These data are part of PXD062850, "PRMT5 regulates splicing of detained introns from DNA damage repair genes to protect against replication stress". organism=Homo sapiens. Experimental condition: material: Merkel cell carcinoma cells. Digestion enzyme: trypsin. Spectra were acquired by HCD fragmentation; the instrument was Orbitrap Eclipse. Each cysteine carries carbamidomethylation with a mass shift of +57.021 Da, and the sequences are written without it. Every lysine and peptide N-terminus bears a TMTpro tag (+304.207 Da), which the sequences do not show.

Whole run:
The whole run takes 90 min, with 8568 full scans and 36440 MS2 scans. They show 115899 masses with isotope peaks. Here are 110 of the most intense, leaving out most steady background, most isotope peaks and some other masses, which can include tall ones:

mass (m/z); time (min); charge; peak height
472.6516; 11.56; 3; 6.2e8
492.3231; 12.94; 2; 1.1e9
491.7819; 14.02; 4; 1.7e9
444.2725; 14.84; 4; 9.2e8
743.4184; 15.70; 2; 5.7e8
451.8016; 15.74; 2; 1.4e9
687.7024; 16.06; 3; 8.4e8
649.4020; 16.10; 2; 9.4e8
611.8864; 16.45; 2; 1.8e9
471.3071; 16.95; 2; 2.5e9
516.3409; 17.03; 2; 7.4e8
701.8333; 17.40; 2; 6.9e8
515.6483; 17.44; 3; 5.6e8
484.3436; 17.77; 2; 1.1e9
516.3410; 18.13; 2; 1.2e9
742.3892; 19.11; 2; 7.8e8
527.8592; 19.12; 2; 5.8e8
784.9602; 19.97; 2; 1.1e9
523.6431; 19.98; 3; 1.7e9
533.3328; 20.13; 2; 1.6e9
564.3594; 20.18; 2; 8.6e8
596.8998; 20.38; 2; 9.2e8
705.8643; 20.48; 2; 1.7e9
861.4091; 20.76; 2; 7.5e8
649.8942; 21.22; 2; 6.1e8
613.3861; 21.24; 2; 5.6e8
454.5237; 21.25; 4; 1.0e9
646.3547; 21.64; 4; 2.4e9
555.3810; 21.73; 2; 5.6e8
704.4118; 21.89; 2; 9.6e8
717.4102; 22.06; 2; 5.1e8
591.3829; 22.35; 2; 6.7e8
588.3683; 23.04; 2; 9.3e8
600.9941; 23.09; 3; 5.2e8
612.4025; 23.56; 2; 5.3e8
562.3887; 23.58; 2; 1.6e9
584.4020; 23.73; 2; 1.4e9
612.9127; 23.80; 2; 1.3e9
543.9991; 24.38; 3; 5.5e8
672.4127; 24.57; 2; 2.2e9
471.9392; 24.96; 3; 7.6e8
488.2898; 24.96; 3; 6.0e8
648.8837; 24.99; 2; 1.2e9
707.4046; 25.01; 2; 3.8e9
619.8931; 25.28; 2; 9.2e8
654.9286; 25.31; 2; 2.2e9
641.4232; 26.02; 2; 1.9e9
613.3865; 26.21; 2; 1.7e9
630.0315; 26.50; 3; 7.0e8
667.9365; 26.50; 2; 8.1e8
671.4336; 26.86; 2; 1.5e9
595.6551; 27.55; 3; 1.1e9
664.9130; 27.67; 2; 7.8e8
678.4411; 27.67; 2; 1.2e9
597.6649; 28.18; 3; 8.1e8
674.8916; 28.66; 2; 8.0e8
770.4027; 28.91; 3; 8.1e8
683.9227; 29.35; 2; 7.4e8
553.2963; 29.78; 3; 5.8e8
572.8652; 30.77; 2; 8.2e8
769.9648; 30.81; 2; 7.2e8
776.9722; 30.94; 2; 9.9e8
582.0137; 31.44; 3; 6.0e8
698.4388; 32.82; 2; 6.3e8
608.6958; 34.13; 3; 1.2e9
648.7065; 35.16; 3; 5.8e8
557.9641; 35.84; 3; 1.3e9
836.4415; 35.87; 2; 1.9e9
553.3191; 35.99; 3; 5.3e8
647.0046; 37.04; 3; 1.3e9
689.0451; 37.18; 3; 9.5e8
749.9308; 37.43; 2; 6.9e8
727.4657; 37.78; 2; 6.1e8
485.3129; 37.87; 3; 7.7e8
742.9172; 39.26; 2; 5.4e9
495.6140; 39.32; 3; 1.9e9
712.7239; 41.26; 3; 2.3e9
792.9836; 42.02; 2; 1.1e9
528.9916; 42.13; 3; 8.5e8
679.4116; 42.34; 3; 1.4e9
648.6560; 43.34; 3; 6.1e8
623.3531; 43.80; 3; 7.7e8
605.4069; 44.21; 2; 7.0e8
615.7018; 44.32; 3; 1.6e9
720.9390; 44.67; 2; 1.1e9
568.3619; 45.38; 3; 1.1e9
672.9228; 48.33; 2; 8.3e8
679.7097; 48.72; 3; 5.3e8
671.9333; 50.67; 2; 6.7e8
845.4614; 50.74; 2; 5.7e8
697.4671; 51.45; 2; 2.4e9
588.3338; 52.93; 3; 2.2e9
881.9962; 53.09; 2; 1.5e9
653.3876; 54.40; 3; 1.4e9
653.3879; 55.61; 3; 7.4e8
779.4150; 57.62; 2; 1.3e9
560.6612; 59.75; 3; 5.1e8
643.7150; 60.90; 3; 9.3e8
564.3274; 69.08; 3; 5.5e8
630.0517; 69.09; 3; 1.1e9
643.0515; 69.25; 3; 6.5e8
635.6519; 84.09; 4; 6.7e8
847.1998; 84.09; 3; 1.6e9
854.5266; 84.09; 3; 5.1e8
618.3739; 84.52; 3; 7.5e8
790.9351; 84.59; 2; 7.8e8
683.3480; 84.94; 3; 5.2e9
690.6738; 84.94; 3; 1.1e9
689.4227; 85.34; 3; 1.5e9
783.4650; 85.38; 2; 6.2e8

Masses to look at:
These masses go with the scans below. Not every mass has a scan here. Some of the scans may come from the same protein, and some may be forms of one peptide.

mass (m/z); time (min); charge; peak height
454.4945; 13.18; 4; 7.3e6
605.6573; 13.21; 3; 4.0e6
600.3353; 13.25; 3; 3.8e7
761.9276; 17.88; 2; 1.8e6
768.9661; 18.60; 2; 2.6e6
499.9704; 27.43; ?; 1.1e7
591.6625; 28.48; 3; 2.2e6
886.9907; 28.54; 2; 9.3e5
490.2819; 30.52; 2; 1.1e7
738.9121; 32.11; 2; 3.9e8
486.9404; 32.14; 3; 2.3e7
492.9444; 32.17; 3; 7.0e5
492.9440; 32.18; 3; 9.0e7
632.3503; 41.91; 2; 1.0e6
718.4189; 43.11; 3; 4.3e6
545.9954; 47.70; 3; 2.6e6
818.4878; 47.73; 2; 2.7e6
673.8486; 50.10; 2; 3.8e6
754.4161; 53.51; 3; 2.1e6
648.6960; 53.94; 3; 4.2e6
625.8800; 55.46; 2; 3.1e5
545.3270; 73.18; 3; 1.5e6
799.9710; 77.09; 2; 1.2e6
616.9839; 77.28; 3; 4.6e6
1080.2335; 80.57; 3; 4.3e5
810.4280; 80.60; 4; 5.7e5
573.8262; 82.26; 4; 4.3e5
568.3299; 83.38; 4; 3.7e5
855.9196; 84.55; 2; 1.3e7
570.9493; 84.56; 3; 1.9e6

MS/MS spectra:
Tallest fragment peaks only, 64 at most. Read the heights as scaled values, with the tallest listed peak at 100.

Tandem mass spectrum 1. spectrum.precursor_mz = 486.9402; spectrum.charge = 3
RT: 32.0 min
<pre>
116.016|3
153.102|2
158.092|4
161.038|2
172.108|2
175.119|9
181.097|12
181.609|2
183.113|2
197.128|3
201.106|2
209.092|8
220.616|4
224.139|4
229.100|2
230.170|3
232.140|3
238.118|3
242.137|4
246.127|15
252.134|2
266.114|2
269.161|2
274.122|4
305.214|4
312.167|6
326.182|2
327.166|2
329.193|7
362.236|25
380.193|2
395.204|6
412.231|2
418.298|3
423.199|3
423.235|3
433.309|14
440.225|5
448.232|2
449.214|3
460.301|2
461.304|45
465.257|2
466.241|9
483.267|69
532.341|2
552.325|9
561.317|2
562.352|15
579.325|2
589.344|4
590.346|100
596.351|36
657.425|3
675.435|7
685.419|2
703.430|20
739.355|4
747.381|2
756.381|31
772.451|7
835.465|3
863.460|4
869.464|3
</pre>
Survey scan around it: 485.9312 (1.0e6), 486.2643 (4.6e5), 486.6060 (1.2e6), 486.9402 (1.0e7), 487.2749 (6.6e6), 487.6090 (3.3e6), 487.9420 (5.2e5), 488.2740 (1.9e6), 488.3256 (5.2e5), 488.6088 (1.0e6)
Assigned peaks: b3 at 590.346; y5 at 483.267; b2 at 461.304; y6 at 596.351; y7 at 756.381; b1 at 362.236; b4 at 703.430; int(IC-28) at 246.127; a3 at 562.352; a2 at 433.309; int(T[-18.0106]P) at 181.097; y1 at 175.119; y5-17 at 466.241; a4 at 675.435; y3 at 329.193; y3-17 at 312.167; y4-17 at 395.204; b5 at 863.460; y5(2+) at 242.137; int(IC) at 274.122; y7-17 at 739.355; tag ion at 305.214; y1-17 at 158.092; y2 at 232.140; y8 at 869.464; a5 at 835.465; int(T[-18.0106]PG) at 238.118; int(AT[-18.0106]P) at 252.134; b4-18 at 685.419; y4 at 412.231; int(T[-18.0106]P-28) at 153.102; y5-18 at 465.257; y6-17 at 579.325
Top candidate: GVEICIAT[-18.0106]PGR (probable)
From: Probable ATP-dependent RNA helicase DDX5 (DDX5, P17844) (or a close relative)

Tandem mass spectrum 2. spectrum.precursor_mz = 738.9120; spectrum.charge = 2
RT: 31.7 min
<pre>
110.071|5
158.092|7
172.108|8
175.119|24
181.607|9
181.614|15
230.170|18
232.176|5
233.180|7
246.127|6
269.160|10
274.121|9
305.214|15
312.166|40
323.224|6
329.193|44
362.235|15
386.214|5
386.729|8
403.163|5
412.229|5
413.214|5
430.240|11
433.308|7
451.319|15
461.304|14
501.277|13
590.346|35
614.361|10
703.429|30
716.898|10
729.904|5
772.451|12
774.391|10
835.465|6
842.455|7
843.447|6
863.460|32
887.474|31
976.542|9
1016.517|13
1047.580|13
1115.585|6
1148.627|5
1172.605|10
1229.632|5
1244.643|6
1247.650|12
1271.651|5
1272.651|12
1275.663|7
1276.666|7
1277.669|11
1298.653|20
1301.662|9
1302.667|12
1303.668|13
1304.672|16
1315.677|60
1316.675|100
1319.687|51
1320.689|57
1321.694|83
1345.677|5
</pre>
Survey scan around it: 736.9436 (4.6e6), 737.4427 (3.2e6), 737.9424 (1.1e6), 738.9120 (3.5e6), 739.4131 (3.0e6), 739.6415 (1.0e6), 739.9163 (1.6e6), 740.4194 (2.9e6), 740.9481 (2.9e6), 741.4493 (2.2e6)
Against scan 1, this peptide measures about 18.01 Da heavier. Shared peaks include scan 1's b1, b2, b3, b4, b5, y1 and y3. Shifted by that mass: scan 1's y4 to 430.240, y5 to 501.277, y6 to 614.361, y7 to 774.391, y8 to 887.474.
Assigned peaks: y3 at 329.193; y3-17 at 312.166; b3 at 590.346; b5 at 863.460; y8 at 887.474; b4 at 703.429; y1 at 175.119; b1 at 362.235; tag ion at 305.214; b2 at 461.304; b7 at 1047.580; y5 at 501.277; y9 at 1016.517; y4 at 430.240; y7 at 774.391; y6 at 614.361; b6 at 976.542; y1-17 at 158.092; a2 at 433.308; y10 at 1115.585; a5 at 835.465; b8 at 1148.627; parent-18(2+) at 729.904; int(EIC) at 403.163; y4-18 at 412.229; y4-17 at 413.214
Top candidate: GVEICIATPGR (secure)
From: Probable ATP-dependent RNA helicase DDX5 (DDX5, P17844) (or a close relative)

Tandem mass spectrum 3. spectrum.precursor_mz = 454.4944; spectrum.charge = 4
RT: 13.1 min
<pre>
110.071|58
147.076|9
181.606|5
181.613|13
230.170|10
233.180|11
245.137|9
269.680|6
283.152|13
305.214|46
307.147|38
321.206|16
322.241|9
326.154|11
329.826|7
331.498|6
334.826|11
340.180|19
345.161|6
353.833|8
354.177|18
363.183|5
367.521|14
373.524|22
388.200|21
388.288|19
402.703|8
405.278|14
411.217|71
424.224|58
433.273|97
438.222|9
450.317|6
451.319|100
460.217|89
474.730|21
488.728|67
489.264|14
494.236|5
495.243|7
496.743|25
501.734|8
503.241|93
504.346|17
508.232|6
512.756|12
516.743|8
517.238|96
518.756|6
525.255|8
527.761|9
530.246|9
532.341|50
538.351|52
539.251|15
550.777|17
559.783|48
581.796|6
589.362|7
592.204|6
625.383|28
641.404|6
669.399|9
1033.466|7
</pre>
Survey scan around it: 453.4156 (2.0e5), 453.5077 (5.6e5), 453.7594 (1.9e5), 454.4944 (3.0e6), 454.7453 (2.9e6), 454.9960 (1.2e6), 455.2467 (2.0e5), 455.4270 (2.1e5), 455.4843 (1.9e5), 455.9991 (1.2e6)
Assigned peaks: y1 at 451.319; b1 at 433.273; b5(2+) at 460.217; imm H at 110.071; y2 at 538.351; b2 at 532.341; tag ion at 305.214; y3 at 625.383; a2 at 504.346; b7(2+) at 539.251; a1 at 405.278; b3 at 669.399; b7-18(2+) at 530.246; y7(2+) at 525.255; b6-18(2+) at 501.734; y7-17(2+) at 516.743; y2(2+) at 269.680; a3 at 641.404
Top candidate: QVHPDTGISSK plus a calcium ion in place of two protons (+37.947 Da), site not determined (probable)
From: Histone H2B type 1-D (H2BC5, P58876) (or a close relative)

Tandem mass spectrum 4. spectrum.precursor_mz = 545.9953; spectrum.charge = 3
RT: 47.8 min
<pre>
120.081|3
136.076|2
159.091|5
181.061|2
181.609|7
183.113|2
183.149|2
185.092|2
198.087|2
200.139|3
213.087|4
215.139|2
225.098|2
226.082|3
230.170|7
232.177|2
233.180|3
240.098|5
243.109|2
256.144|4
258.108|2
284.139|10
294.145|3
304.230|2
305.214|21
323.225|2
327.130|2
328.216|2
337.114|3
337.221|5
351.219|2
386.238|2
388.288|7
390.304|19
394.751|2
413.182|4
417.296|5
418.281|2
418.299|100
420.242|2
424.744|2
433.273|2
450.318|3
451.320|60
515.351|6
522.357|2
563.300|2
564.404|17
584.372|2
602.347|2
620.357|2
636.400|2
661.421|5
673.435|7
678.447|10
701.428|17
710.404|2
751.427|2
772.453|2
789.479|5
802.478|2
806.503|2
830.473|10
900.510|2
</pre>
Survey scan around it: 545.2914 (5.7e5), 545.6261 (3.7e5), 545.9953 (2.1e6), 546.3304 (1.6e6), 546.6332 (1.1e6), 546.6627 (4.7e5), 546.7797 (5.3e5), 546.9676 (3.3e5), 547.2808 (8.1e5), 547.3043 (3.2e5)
Assigned peaks: b1 at 418.299; y1 at 451.320; tag ion at 305.214; a1 at 390.304; b3 at 701.428; y2 at 564.404; int(PW) at 284.139; y3 at 678.447; b4 at 830.473; a3 at 673.435; b2 at 515.351; int(EQ-18) at 240.098; y4-17 at 789.479; imm W at 159.091; y3-17 at 661.421; int(PW-28) at 256.144; int(PWE) at 413.182; a4 at 802.478; int(QN) at 243.109; y4 at 806.503; int(EQ) at 258.108
Top candidate: LPWEQNLK (secure)
From: Serine/threonine-protein kinase VRK2 (VRK2, Q86Y07)

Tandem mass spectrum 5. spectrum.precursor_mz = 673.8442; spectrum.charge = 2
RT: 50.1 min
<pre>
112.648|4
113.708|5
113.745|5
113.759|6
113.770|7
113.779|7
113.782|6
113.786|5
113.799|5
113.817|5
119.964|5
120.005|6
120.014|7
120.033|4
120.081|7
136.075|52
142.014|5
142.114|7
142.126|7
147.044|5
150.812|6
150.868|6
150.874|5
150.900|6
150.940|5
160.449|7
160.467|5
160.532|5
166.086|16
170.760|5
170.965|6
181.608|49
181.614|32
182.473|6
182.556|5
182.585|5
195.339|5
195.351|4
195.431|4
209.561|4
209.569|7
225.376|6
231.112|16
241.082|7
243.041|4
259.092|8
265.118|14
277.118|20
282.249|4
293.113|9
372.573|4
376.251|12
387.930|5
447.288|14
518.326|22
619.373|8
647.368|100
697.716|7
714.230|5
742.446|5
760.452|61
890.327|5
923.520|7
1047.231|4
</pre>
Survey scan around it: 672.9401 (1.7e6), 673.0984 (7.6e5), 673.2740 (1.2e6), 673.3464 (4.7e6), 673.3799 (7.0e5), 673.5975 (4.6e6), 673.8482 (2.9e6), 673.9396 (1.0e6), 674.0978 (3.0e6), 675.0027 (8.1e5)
Assigned peaks: b4 at 647.368; b5 at 760.452; imm Y at 136.075; b3 at 518.326; y2-18 at 277.118; y1 at 166.086; b2 at 447.288; int(YE-28) at 265.118; b1 at 376.251; int(YE) at 293.113; a4 at 619.373; int(EE) at 259.092; int(EE-18) at 241.082; imm F at 120.081; b6 at 923.520; b5-18 at 742.446
Top candidate: AAAEIYEEF (secure)
From: U2 snRNP-associated SURP motif-containing protein (U2SURP, O15042)

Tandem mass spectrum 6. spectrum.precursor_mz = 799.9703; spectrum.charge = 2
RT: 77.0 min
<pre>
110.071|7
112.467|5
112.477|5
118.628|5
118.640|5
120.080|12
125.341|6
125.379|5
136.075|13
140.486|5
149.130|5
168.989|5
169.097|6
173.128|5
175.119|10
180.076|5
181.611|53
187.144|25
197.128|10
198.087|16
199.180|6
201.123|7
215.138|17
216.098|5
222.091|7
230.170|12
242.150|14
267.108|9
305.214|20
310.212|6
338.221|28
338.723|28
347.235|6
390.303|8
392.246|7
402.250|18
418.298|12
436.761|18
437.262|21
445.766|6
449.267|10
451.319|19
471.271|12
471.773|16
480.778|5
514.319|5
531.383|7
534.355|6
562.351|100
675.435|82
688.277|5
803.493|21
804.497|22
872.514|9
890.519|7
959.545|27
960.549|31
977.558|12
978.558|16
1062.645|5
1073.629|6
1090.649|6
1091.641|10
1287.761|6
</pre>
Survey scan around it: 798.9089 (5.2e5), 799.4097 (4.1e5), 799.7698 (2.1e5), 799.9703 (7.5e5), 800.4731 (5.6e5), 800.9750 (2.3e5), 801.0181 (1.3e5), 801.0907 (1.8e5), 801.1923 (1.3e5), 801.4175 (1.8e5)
Assigned peaks: b3 at 562.351; b4 at 675.435; b7-18 13C at 960.549; b7-18 at 959.545; b5 13C at 804.497; b5 at 803.493; tag ion at 305.214; imm Y at 136.075; b7 at 977.558; b2 at 449.267; b6-18 at 872.514; b6 at 890.519; b1 at 392.246; a3 at 534.355; b8 at 1090.649; a8 at 1062.645
Top candidate: SGLLQSSLITLY (secure)
From: Serine incorporator 3 (SERINC3, Q13530)

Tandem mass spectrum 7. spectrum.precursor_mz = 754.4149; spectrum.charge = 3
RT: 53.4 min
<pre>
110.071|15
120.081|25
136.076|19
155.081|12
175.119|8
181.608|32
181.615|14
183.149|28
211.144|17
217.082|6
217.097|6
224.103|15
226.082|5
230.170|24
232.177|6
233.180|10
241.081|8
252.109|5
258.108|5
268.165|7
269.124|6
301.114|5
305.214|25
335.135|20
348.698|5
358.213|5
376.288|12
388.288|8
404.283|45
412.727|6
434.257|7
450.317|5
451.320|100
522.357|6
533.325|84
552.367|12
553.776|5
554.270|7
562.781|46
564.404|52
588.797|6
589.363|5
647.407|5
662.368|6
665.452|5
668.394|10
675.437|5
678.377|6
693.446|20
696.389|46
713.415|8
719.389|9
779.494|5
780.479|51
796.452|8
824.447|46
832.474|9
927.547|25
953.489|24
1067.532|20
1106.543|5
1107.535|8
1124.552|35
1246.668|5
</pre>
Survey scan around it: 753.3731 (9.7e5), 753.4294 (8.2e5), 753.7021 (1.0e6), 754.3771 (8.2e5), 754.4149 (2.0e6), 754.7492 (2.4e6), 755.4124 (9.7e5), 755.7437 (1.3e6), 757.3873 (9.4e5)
Assigned peaks: y1 at 451.320; b2 at 533.325; y2 at 564.404; y4 at 780.479; b4 at 824.447; b3 at 696.389; b1 at 404.283; b7 at 1124.552; int(PL-28) at 183.149; y5 at 927.547; tag ion at 305.214; imm F at 120.081; b5 at 953.489; y3 at 693.446; b6 at 1067.532; imm Y at 136.076; int(PL) at 211.144; int(GP) at 155.081; a1 at 376.288; a3 at 668.394; b7-17 at 1107.535; a4 at 796.452; int(GPL) at 268.165; int(NGP) at 269.124; int(SE) at 217.082; b3-18 at 678.377; int(QE) at 258.108; int(ENG) at 301.114; int(PLF) at 358.213; y3-18 at 675.437; b7-18 at 1106.543
Top candidate: VEYQENGPLFSELK (secure)
From: Serine/threonine-protein kinase VRK2 (VRK2, Q86Y07)
Probably mixed in: ELDGIIQDGVHNITK (3+, m/z 754.10): y2 at 552.367; b3 at 662.368; y3 at 665.452; b4 at 719.389; y4 at 779.494; b5 at 832.474

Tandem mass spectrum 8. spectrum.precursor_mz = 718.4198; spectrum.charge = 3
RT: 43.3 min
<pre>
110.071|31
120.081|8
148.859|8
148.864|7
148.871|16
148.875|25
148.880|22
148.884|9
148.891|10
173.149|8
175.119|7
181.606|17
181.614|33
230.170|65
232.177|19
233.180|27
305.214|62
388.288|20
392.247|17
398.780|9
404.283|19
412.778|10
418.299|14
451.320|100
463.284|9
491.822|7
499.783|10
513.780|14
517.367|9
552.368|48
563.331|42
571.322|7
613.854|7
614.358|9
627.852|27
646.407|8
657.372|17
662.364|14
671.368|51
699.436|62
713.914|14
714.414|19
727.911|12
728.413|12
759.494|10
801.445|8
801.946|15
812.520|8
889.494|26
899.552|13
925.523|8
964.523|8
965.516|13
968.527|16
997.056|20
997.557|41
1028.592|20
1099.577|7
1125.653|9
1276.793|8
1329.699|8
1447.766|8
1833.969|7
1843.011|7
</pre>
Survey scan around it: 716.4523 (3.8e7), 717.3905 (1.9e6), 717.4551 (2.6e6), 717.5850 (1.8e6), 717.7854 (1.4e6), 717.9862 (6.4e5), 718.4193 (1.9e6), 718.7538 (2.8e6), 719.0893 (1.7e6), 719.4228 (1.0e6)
Assigned peaks: y1 at 451.320; y3 at 699.436; tag ion at 305.214; b6(2+) at 671.368; y2 at 552.368; b4(2+) at 563.331; b5(2+) at 627.852; y6 at 1028.592; b1 at 392.247; b8(2+) 13C at 801.946; b6-18(2+) at 662.364; y5 at 899.552; b7(2+) 13C at 728.413; b7(2+) at 727.911; b2(2+) at 412.778; b4 at 1125.653; b8(2+) at 801.445; imm F at 120.081; y8 at 1329.699; y4 at 812.520
Top candidate: SKWDESIFTK (secure)
From: Tetraspanin-14 (TSPAN14, Q8NG11)

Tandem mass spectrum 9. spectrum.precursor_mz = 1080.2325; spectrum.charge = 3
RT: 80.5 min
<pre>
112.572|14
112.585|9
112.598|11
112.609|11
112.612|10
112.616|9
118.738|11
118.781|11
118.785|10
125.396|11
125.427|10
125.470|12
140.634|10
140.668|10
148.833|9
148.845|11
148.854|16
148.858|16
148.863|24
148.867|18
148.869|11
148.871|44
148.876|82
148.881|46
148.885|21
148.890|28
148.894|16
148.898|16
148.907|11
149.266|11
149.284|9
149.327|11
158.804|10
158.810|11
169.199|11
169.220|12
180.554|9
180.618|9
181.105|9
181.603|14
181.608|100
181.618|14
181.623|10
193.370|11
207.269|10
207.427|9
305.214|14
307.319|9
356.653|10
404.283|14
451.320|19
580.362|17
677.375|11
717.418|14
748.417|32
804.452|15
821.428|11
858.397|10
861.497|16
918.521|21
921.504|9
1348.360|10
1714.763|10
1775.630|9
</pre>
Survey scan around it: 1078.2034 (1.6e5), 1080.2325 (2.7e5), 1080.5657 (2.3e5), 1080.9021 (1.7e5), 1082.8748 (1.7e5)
Assigned peaks: b5 at 748.417; b7 at 918.521; y1 at 451.320; y2 at 580.362; b6 at 861.497; y4 at 804.452; y3 at 717.418; b1 at 404.283; tag ion at 305.214; b4 at 677.375
Top candidate: VESGALGPEENFLSLDDILMSHEK (probable)
From: DNA replication complex GINS protein PSF3 (GINS3, Q9BRX5)

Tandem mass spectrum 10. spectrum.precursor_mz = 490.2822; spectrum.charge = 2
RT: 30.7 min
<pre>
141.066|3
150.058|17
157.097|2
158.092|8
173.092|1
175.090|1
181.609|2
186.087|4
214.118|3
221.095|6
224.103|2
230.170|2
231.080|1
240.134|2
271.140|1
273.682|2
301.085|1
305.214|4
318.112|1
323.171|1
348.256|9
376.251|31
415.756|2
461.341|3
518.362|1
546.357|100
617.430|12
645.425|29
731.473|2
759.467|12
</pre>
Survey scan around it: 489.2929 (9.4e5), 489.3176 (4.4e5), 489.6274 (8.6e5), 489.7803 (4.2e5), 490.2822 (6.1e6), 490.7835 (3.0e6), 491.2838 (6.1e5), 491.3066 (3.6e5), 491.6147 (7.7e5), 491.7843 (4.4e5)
Assigned peaks: b3 at 546.357; b1 at 376.251; b4 at 645.425; y1 at 150.058; b5 at 759.467; a4 at 617.430; a1 at 348.256; int(NA-28) at 158.092; y2 at 221.095; tag ion at 305.214; int(NA) at 186.087; int(VN) at 214.118; a2 at 461.341; int(GV) at 157.097; a5 at 731.473; int(GVN) at 271.140; y3-17 at 318.112; a3 at 518.362
Top candidate: ALGVNAM (secure)
From: Cellular retinoic acid-binding protein 1 (CRABP1, P29762)

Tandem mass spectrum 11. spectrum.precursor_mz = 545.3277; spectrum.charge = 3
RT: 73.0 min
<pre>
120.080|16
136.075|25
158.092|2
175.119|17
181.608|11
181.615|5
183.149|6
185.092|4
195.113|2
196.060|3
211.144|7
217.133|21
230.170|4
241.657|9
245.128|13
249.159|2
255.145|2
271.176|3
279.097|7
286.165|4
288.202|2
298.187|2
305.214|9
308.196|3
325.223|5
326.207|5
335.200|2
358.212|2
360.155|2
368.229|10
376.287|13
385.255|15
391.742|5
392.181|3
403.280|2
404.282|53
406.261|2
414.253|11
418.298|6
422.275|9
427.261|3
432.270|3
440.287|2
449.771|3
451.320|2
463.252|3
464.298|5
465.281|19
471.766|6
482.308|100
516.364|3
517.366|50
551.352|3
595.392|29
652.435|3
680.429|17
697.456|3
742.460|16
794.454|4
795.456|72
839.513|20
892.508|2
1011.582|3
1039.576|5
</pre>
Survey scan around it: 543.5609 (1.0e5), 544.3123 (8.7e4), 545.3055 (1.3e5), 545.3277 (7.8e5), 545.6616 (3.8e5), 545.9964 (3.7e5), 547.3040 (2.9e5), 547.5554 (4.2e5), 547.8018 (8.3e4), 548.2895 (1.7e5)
Assigned peaks: y4 at 482.308; b4 at 795.456; b1 at 404.282; b2 at 517.366; y5 at 595.392; imm Y at 136.075; int(PF-28) at 217.133; y7 at 839.513; y4-17 at 465.281; y1 at 175.119; b3 at 680.429; imm F at 120.080; y6 at 742.460; y3 at 385.255; int(PF) at 245.128; a1 at 376.287; y3-17 at 368.229; y4(2+) at 241.657; tag ion at 305.214; int(LP) at 211.144; int(YD) at 279.097; int(LP-28) at 183.149; y4-18 at 464.298; b6 at 1039.576; a3 at 652.435; y2-17 at 271.176; int(LYD) at 392.181; int(LPP) at 308.196; a6 at 1011.582; y2 at 288.202; int(PFL) at 358.212; int(DPF) at 360.155; b5 at 892.508; y1-17 at 158.092; int(PP) at 195.113
Top candidate: VLYDPFLPPLR (secure)
From: Carbonic anhydrase-related protein 11 (CA11, O75493)

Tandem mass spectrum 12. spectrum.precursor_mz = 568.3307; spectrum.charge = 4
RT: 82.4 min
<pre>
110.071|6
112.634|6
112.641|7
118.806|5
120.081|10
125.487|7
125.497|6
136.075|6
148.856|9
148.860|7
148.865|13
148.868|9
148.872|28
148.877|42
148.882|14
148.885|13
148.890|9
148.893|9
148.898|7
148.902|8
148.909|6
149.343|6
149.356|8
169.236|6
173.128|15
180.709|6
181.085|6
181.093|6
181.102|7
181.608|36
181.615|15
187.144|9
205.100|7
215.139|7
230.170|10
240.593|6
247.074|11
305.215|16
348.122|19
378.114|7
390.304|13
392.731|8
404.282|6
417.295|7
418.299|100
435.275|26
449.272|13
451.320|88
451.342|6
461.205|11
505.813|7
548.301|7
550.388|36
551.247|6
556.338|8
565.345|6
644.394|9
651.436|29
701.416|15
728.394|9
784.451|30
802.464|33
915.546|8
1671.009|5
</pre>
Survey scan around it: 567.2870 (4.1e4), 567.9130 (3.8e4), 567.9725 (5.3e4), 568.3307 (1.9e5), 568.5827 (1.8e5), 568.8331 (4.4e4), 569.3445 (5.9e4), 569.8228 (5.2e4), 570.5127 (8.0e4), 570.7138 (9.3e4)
Assigned peaks: b1 at 418.299; y1 at 451.320; y2 at 550.388; b5 at 802.464; b5-18 at 784.451; y3 at 651.436; int(TMD) at 348.122; tag ion at 305.215; b4 at 701.416; a1 at 390.304; int(LTMD) at 461.205; b3 at 644.394; b6 at 915.546; int(MDM) at 378.114
Top candidate: IPEGTILTMDMLTVK (secure)
From: N-acetylneuraminate-9-phosphate synthase (NANS, Q9NR45)

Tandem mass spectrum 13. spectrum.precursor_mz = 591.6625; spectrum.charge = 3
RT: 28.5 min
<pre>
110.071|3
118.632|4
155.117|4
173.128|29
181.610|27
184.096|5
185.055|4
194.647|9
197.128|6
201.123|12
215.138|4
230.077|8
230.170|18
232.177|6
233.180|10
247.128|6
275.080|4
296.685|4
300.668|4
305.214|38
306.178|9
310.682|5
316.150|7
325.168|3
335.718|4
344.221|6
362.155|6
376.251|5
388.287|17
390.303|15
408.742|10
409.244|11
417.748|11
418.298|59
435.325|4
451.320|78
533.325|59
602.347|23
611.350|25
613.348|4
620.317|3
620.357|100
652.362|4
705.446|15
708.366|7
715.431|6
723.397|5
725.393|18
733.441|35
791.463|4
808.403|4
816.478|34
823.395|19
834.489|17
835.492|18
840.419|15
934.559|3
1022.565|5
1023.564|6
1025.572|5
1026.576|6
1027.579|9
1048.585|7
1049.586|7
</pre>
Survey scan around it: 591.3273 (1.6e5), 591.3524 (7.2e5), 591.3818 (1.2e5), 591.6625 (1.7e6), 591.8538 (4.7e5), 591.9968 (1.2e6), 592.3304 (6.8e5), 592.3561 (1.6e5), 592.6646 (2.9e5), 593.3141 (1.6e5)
Assigned peaks: b3 at 620.357; y1 at 451.320; b1 at 418.298; b2 at 533.325; tag ion at 305.214; b4 at 733.441; b5-18 at 816.478; int(SI-28) at 173.128; y2 at 611.350; b3-18 at 602.347; y4-17 at 823.395; b5 13C at 835.492; y3 at 725.393; b5 at 834.489; a1 at 390.303; y4 at 840.419; a4 at 705.446; int(SI) at 201.123; y2(2+) at 306.178; int(DN) at 230.077; int(N[+0.9840]SI) at 316.150; y3-17 at 708.366; b7 at 1048.585; b7 13C at 1049.586; int(IT-18) at 197.128; b4-18 at 715.431; int(IT) at 215.138; int(NC) at 275.080
Top candidate: IN[+0.9840]SITVDNCK (secure)
From: Adenylyl cyclase-associated protein 1 (CAP1, Q01518)

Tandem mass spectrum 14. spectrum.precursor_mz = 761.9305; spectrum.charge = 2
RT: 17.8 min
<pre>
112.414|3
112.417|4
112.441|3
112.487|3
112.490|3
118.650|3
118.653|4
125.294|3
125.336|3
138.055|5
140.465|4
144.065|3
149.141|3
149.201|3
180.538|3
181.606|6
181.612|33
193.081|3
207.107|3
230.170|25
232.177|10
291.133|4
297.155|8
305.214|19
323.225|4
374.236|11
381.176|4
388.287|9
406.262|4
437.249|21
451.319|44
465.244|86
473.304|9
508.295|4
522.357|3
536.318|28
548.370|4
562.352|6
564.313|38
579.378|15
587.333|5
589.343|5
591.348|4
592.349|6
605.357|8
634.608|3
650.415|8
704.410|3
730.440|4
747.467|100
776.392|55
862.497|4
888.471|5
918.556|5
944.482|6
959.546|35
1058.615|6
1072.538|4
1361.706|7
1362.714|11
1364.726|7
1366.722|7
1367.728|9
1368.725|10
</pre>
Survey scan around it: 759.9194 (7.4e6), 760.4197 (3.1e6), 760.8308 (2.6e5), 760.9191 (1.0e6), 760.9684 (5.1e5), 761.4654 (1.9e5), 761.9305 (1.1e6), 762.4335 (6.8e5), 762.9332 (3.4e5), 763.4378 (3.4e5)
Assigned peaks: y4 at 747.467; b1 at 465.244; b4 at 776.392; y1 at 451.319; b2 at 564.313; y6 at 959.546; a2 at 536.318; a1 at 437.249; tag ion at 305.214; y2 at 579.378; y4(2+) at 374.236; int(PAQ) at 297.155; y3 at 650.415; b6 at 944.482; y2-17 at 562.352; y7 at 1058.615; y4-17 at 730.440; int(PDPA) at 381.176; b7 at 1072.538; y5 at 862.497
Top candidate: CVPDPAQK (secure)
From: Tetraspanin-14 (TSPAN14, Q8NG11)

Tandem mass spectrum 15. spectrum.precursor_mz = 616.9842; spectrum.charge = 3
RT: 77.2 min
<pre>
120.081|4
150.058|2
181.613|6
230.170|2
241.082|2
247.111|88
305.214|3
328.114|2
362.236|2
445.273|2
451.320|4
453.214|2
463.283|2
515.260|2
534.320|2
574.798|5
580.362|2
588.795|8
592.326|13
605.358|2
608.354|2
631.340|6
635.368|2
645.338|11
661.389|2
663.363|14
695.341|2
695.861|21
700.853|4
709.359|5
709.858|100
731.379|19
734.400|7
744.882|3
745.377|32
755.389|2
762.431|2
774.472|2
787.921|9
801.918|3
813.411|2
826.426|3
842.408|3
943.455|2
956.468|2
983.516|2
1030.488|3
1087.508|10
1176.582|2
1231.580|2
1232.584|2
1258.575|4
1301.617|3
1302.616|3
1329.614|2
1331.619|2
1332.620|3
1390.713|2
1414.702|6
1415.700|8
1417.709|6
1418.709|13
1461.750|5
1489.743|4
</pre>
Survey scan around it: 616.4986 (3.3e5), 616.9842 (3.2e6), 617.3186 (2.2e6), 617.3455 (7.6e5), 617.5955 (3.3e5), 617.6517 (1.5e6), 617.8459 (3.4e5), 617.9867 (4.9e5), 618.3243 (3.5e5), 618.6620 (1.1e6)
Assigned peaks: b12 at 1417.709; tag ion at 305.214; y12 at 1329.614; b2 at 463.283; b2-18 at 445.273
Top candidate: TGGGAEVSPQTQQER (outside chance)
From: Microtubule-associated protein 10 (MAP10, Q9P2G4), if the peptide is right

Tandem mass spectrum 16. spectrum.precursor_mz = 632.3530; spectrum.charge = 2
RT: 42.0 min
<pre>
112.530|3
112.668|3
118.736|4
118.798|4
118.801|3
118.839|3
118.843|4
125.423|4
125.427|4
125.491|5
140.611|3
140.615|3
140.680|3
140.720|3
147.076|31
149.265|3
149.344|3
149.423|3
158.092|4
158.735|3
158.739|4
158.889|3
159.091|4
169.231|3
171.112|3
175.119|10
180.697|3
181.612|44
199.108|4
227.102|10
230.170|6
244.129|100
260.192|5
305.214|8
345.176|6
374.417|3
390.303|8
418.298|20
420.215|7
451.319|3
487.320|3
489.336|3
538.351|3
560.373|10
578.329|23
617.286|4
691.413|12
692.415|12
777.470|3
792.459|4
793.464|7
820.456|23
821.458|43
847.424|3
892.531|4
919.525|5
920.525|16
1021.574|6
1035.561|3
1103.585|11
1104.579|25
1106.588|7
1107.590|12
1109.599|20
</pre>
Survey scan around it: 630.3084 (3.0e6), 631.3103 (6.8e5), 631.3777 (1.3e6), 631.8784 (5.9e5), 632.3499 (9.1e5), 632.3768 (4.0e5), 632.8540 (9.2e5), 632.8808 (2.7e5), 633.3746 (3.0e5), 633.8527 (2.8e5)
Assigned peaks: y2 at 244.129; y1 at 147.076; b4 at 820.456; b2 at 578.329; b1 at 418.298; b3 at 691.413; y2-17 at 227.102; a1 at 390.303; tag ion at 305.214; y3 at 345.176; b5 at 919.525; a4 at 792.459
Top candidate: LCIEVTPQ (secure)
From: ATP-binding cassette sub-family E member 1 (ABCE1, P61221)

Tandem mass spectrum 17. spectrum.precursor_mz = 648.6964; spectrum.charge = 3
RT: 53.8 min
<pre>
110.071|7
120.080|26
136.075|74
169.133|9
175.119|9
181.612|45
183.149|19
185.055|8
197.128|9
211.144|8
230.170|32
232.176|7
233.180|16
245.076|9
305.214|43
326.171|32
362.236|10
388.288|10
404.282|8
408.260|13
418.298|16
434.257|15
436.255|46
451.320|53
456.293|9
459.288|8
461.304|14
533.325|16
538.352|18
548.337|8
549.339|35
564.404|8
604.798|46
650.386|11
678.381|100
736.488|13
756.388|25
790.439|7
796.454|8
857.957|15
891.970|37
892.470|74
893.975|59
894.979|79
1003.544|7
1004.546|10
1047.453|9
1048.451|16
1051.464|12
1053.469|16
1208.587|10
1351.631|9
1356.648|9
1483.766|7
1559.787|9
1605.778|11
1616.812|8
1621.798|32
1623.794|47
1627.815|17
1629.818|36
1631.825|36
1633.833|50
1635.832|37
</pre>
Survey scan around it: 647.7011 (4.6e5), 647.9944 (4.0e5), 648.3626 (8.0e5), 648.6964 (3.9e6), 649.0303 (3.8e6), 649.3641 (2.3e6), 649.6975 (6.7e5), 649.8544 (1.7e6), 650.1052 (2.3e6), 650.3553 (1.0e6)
Assigned peaks: y1 at 451.320; tag ion at 305.214; imm F at 120.080; y2 at 538.352; b2 at 461.304; y4 at 736.488; b9 at 1208.587; b1 at 362.236; b3 at 548.337; b5 at 796.454; y11 at 1483.766
Top candidate: GVSFTFGADVVSK and a sodium ion in place of a proton (+21.982 Da), position not fixed by the fragments (uncertain)
From: Serine/threonine-protein phosphatase PP1-beta catalytic subunit (PPP1CB, P62140), if the peptide is right

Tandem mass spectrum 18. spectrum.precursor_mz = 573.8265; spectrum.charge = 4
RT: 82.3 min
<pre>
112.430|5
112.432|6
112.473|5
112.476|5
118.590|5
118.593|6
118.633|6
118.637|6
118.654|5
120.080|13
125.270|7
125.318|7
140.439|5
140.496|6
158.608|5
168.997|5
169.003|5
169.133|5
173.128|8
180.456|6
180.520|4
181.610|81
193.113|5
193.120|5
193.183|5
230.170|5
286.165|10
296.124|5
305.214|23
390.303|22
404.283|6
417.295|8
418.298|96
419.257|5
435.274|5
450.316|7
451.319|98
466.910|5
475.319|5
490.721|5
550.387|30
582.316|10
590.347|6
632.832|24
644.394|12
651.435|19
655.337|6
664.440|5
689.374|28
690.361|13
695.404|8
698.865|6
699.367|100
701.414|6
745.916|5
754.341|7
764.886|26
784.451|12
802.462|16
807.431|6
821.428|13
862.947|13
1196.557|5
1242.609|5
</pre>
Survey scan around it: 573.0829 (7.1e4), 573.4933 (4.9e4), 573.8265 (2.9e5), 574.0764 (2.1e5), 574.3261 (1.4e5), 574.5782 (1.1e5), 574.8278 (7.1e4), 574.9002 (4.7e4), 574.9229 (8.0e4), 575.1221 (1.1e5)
Relative to scan 12, this peptide measures about 21.98 Da heavier. Shared peaks include that scan's b1, b3, b4, b5, y1, y2 and y3.
Assigned peaks: y1 at 451.319; b1 at 418.298; y2 at 550.387; y9(2+) at 689.374; y8(2+) at 632.832; tag ion at 305.214; a1 at 390.303; y3 at 651.435; b5 at 802.462; b3 at 644.394; b5-18 at 784.451; b4 at 701.414; y10(2+) at 745.916
Top candidate: IPEGTILTMDMLTVK with a sodium ion in place of a proton (+21.982 Da); the site is not settled (probable)
From: N-acetylneuraminate-9-phosphate synthase (NANS, Q9NR45)

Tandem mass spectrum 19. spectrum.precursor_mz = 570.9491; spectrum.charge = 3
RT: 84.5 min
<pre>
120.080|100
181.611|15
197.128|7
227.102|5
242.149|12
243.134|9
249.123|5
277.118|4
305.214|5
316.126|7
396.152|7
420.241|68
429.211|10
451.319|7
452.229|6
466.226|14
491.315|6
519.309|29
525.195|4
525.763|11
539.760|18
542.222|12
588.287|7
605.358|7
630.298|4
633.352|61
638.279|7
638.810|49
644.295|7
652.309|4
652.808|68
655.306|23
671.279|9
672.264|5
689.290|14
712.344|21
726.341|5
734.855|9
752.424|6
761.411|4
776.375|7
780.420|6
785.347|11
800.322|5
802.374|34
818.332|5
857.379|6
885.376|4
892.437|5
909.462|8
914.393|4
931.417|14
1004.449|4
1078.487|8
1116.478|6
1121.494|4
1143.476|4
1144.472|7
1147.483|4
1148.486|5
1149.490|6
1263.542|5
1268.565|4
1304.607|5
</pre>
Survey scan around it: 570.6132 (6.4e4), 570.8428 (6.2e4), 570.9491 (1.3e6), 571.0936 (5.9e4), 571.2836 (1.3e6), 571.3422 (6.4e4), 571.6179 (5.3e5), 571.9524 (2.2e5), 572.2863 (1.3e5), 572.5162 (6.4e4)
Assigned peaks: imm F at 120.080; b1 at 420.241; b3 at 633.352; y6 at 802.374; b2 at 519.309; y5 at 655.306; y7 at 931.417; y2-18 at 242.149; y6-17 at 785.347; y2-17 at 243.134; b5 at 909.462; y8 at 1078.487; a3 at 605.358; int(FPE[+21.9819]) at 396.152; y5-17 at 638.279; a2 at 491.315; a4 at 752.424; b4 at 780.420; b5-17 at 892.437; b8 at 1304.607; int(FE-28) at 249.123; tag ion at 305.214; int(FE) at 277.118; int(EFPE[+21.9819]) at 525.195; y7-17 at 914.393
Top candidate: DVNFEFPEFQL plus a sodium ion in place of a proton (+21.982 Da), site not determined (probable)
From: Small ribosomal subunit protein eS7 (RPS7, P62081)

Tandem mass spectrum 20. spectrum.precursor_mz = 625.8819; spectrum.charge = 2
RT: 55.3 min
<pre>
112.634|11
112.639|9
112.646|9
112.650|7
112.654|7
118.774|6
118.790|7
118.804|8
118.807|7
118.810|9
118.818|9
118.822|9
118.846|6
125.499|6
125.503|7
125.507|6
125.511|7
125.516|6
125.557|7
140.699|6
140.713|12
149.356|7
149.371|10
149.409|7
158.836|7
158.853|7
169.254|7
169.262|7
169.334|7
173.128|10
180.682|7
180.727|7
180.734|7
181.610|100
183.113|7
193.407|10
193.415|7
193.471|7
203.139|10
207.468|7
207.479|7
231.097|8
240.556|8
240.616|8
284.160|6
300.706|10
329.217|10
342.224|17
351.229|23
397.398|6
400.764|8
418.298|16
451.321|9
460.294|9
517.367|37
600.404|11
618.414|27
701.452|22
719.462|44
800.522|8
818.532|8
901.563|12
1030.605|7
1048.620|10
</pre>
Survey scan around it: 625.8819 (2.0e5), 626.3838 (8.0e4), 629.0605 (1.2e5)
Assigned peaks: b4 at 719.462; b2 at 517.367; b3 at 618.414; b4-18 at 701.452; b1 at 418.298; b6-18 at 901.563; b3-18 at 600.404; y2 at 203.139; b7 at 1048.620; b5-18 at 800.522; b5 at 818.532; b7-18 at 1030.605
Top candidate: LVTTVTEIA (secure)
From: Adenylyl cyclase-associated protein 1 (CAP1, Q01518)

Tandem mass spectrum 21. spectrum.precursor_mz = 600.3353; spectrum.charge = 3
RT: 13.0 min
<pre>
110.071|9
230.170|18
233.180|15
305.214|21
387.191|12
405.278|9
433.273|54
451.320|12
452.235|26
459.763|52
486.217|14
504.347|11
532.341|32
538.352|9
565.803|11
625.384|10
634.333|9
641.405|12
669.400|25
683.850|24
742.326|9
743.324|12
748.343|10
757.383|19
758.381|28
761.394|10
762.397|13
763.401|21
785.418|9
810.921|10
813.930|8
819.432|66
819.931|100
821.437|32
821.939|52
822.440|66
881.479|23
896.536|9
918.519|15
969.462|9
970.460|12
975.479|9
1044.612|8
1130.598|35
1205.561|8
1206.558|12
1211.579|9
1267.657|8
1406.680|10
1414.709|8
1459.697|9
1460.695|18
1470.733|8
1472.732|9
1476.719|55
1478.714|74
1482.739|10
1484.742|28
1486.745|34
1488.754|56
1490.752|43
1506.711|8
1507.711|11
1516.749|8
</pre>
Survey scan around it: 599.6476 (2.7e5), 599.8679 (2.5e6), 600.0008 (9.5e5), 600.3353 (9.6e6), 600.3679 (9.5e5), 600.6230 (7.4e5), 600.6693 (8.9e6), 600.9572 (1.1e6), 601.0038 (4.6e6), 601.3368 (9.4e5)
Relative to scan 3, the neutral mass is about 15.96 Da lighter. The peaks in common include that scan's b1, b2, b3, y1, y2 and y3. Moved by the same mass, divided by the ion's charge: scan 3's b5(2+) to 452.235.
Assigned peaks: b1 at 433.273; y8 at 1130.598; b2 at 532.341; b5(2+) at 452.235; b3 at 669.400; tag ion at 305.214; a3 at 641.405; y1 at 451.320; a2 at 504.347; y8(2+) at 565.803; y3 at 625.384; y2 at 538.352; y6 at 896.536; y9(2+) at 634.333; imm H at 110.071; a1 at 405.278; y9 at 1267.657
Top candidate: QVHPDTGISSK and a sodium ion in place of a proton (+21.982 Da), position not fixed by the fragments (probable)
From: Histone H2B type 1-D (H2BC5, P58876) (or a close relative)

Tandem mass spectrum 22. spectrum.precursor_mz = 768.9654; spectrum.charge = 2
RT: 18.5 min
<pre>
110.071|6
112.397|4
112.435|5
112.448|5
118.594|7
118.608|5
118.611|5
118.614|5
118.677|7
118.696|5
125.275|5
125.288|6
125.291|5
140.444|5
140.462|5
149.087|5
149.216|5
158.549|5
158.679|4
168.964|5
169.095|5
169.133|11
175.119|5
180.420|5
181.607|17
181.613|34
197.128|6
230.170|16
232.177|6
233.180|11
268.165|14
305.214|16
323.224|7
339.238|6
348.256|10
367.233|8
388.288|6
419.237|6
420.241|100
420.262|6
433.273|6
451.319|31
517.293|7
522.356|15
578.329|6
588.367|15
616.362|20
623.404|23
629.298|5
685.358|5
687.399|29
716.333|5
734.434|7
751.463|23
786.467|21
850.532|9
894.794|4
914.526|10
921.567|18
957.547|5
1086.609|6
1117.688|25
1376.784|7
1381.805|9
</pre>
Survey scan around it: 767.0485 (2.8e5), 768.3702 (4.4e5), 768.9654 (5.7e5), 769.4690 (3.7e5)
Assigned peaks: b1 at 420.241; y1 at 451.319; b4 at 687.399; y8 at 1117.688; y4 at 751.463; y3 at 623.404; b5 at 786.467; b3 at 616.362; y6 at 921.567; tag ion at 305.214; y2 at 522.356; a3 at 588.367; int(PVA) at 268.165; int(PV-28) at 169.133; b6 at 914.526; y5 at 850.532; y4-18(2+) at 367.233; b2 at 517.293; y4-17 at 734.434; int(PV) at 197.128; b8 at 1086.609
Top candidate: DPVAVQTAK (secure)
From: Serine/threonine-protein kinase VRK2 (VRK2, Q86Y07)

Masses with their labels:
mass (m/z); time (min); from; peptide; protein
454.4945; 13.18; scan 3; QVHPDTGISSK with a calcium ion in place of two protons (+37.947 Da); the site is not settled; H2BC5 (or a close relative)
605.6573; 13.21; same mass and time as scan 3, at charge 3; QVHPDTGISSK with a calcium ion in place of two protons (+37.947 Da); the site is not settled; H2BC5 (or a close relative)
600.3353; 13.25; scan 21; QVHPDTGISSK plus a sodium ion in place of a proton (+21.982 Da), site not determined; H2BC5 (or a close relative)
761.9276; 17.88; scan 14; CVPDPAQK; TSPAN14
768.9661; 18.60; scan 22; DPVAVQTAK; VRK2
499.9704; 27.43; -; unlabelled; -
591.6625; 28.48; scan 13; IN[+0.9840]SITVDNCK; CAP1
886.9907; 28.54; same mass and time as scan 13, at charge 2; IN[+0.9840]SITVDNCK; CAP1
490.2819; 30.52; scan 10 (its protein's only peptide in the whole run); ALGVNAM; CRABP1 (rests on one peptide)
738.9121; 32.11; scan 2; GVEICIATPGR; DDX5 (or a close relative)
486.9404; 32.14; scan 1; GVEICIAT[-18.0106]PGR; DDX5 (or a close relative)
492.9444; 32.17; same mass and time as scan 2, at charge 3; GVEICIATPGR; DDX5 (or a close relative)
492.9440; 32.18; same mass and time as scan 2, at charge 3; GVEICIATPGR; DDX5 (or a close relative)
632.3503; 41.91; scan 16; LCIEVTPQ; ABCE1
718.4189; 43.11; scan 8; SKWDESIFTK; TSPAN14
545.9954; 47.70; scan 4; LPWEQNLK; VRK2
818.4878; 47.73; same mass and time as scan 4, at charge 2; LPWEQNLK; VRK2
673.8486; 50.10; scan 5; AAAEIYEEF; U2SURP
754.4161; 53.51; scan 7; VEYQENGPLFSELK; VRK2
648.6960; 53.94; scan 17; GVSFTFGADVVSK and a sodium ion in place of a proton (+21.982 Da), position not fixed by the fragments (only a guess); PPP1CB, if the peptide is right
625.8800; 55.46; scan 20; LVTTVTEIA; CAP1
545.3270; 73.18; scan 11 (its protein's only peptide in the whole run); VLYDPFLPPLR; CA11 (rests on one peptide)
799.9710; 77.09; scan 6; SGLLQSSLITLY; SERINC3
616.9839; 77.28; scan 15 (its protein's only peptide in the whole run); TGGGAEVSPQTQQER (only a guess); MAP10, if the peptide is right (rests on one peptide)
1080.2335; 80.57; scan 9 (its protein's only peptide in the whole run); VESGALGPEENFLSLDDILMSHEK; GINS3 (rests on one peptide)
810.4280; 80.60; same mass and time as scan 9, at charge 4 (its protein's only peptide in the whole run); VESGALGPEENFLSLDDILMSHEK; GINS3 (rests on one peptide)
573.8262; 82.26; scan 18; IPEGTILTMDMLTVK, carrying a sodium ion in place of a proton (+21.982 Da) at an undetermined site; NANS
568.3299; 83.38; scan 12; IPEGTILTMDMLTVK; NANS
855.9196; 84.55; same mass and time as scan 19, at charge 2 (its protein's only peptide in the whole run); DVNFEFPEFQL with a sodium ion in place of a proton (+21.982 Da) (unlocalised); RPS7 (rests on one peptide)
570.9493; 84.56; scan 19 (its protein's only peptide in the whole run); DVNFEFPEFQL and a sodium ion in place of a proton (+21.982 Da), position not fixed by the fragments; RPS7 (rests on one peptide)

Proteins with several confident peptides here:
- Scans 4, 7 and 22: 3 peptides of Serine/threonine-protein kinase VRK2 (VRK2, Q86Y07). These scans cover residues 62-75 and 248-264 of its 508 residues.
- Scans 8 and 14: 2 peptides of Tetraspanin-14 (TSPAN14, Q8NG11). These scans cover residues 187-194 and 210-219 of its 270 residues.
- Scans 13 and 20: 2 peptides of Adenylyl cyclase-associated protein 1 (CAP1, Q01518). These scans cover residues 367-376 and 466-474 of its 475 residues.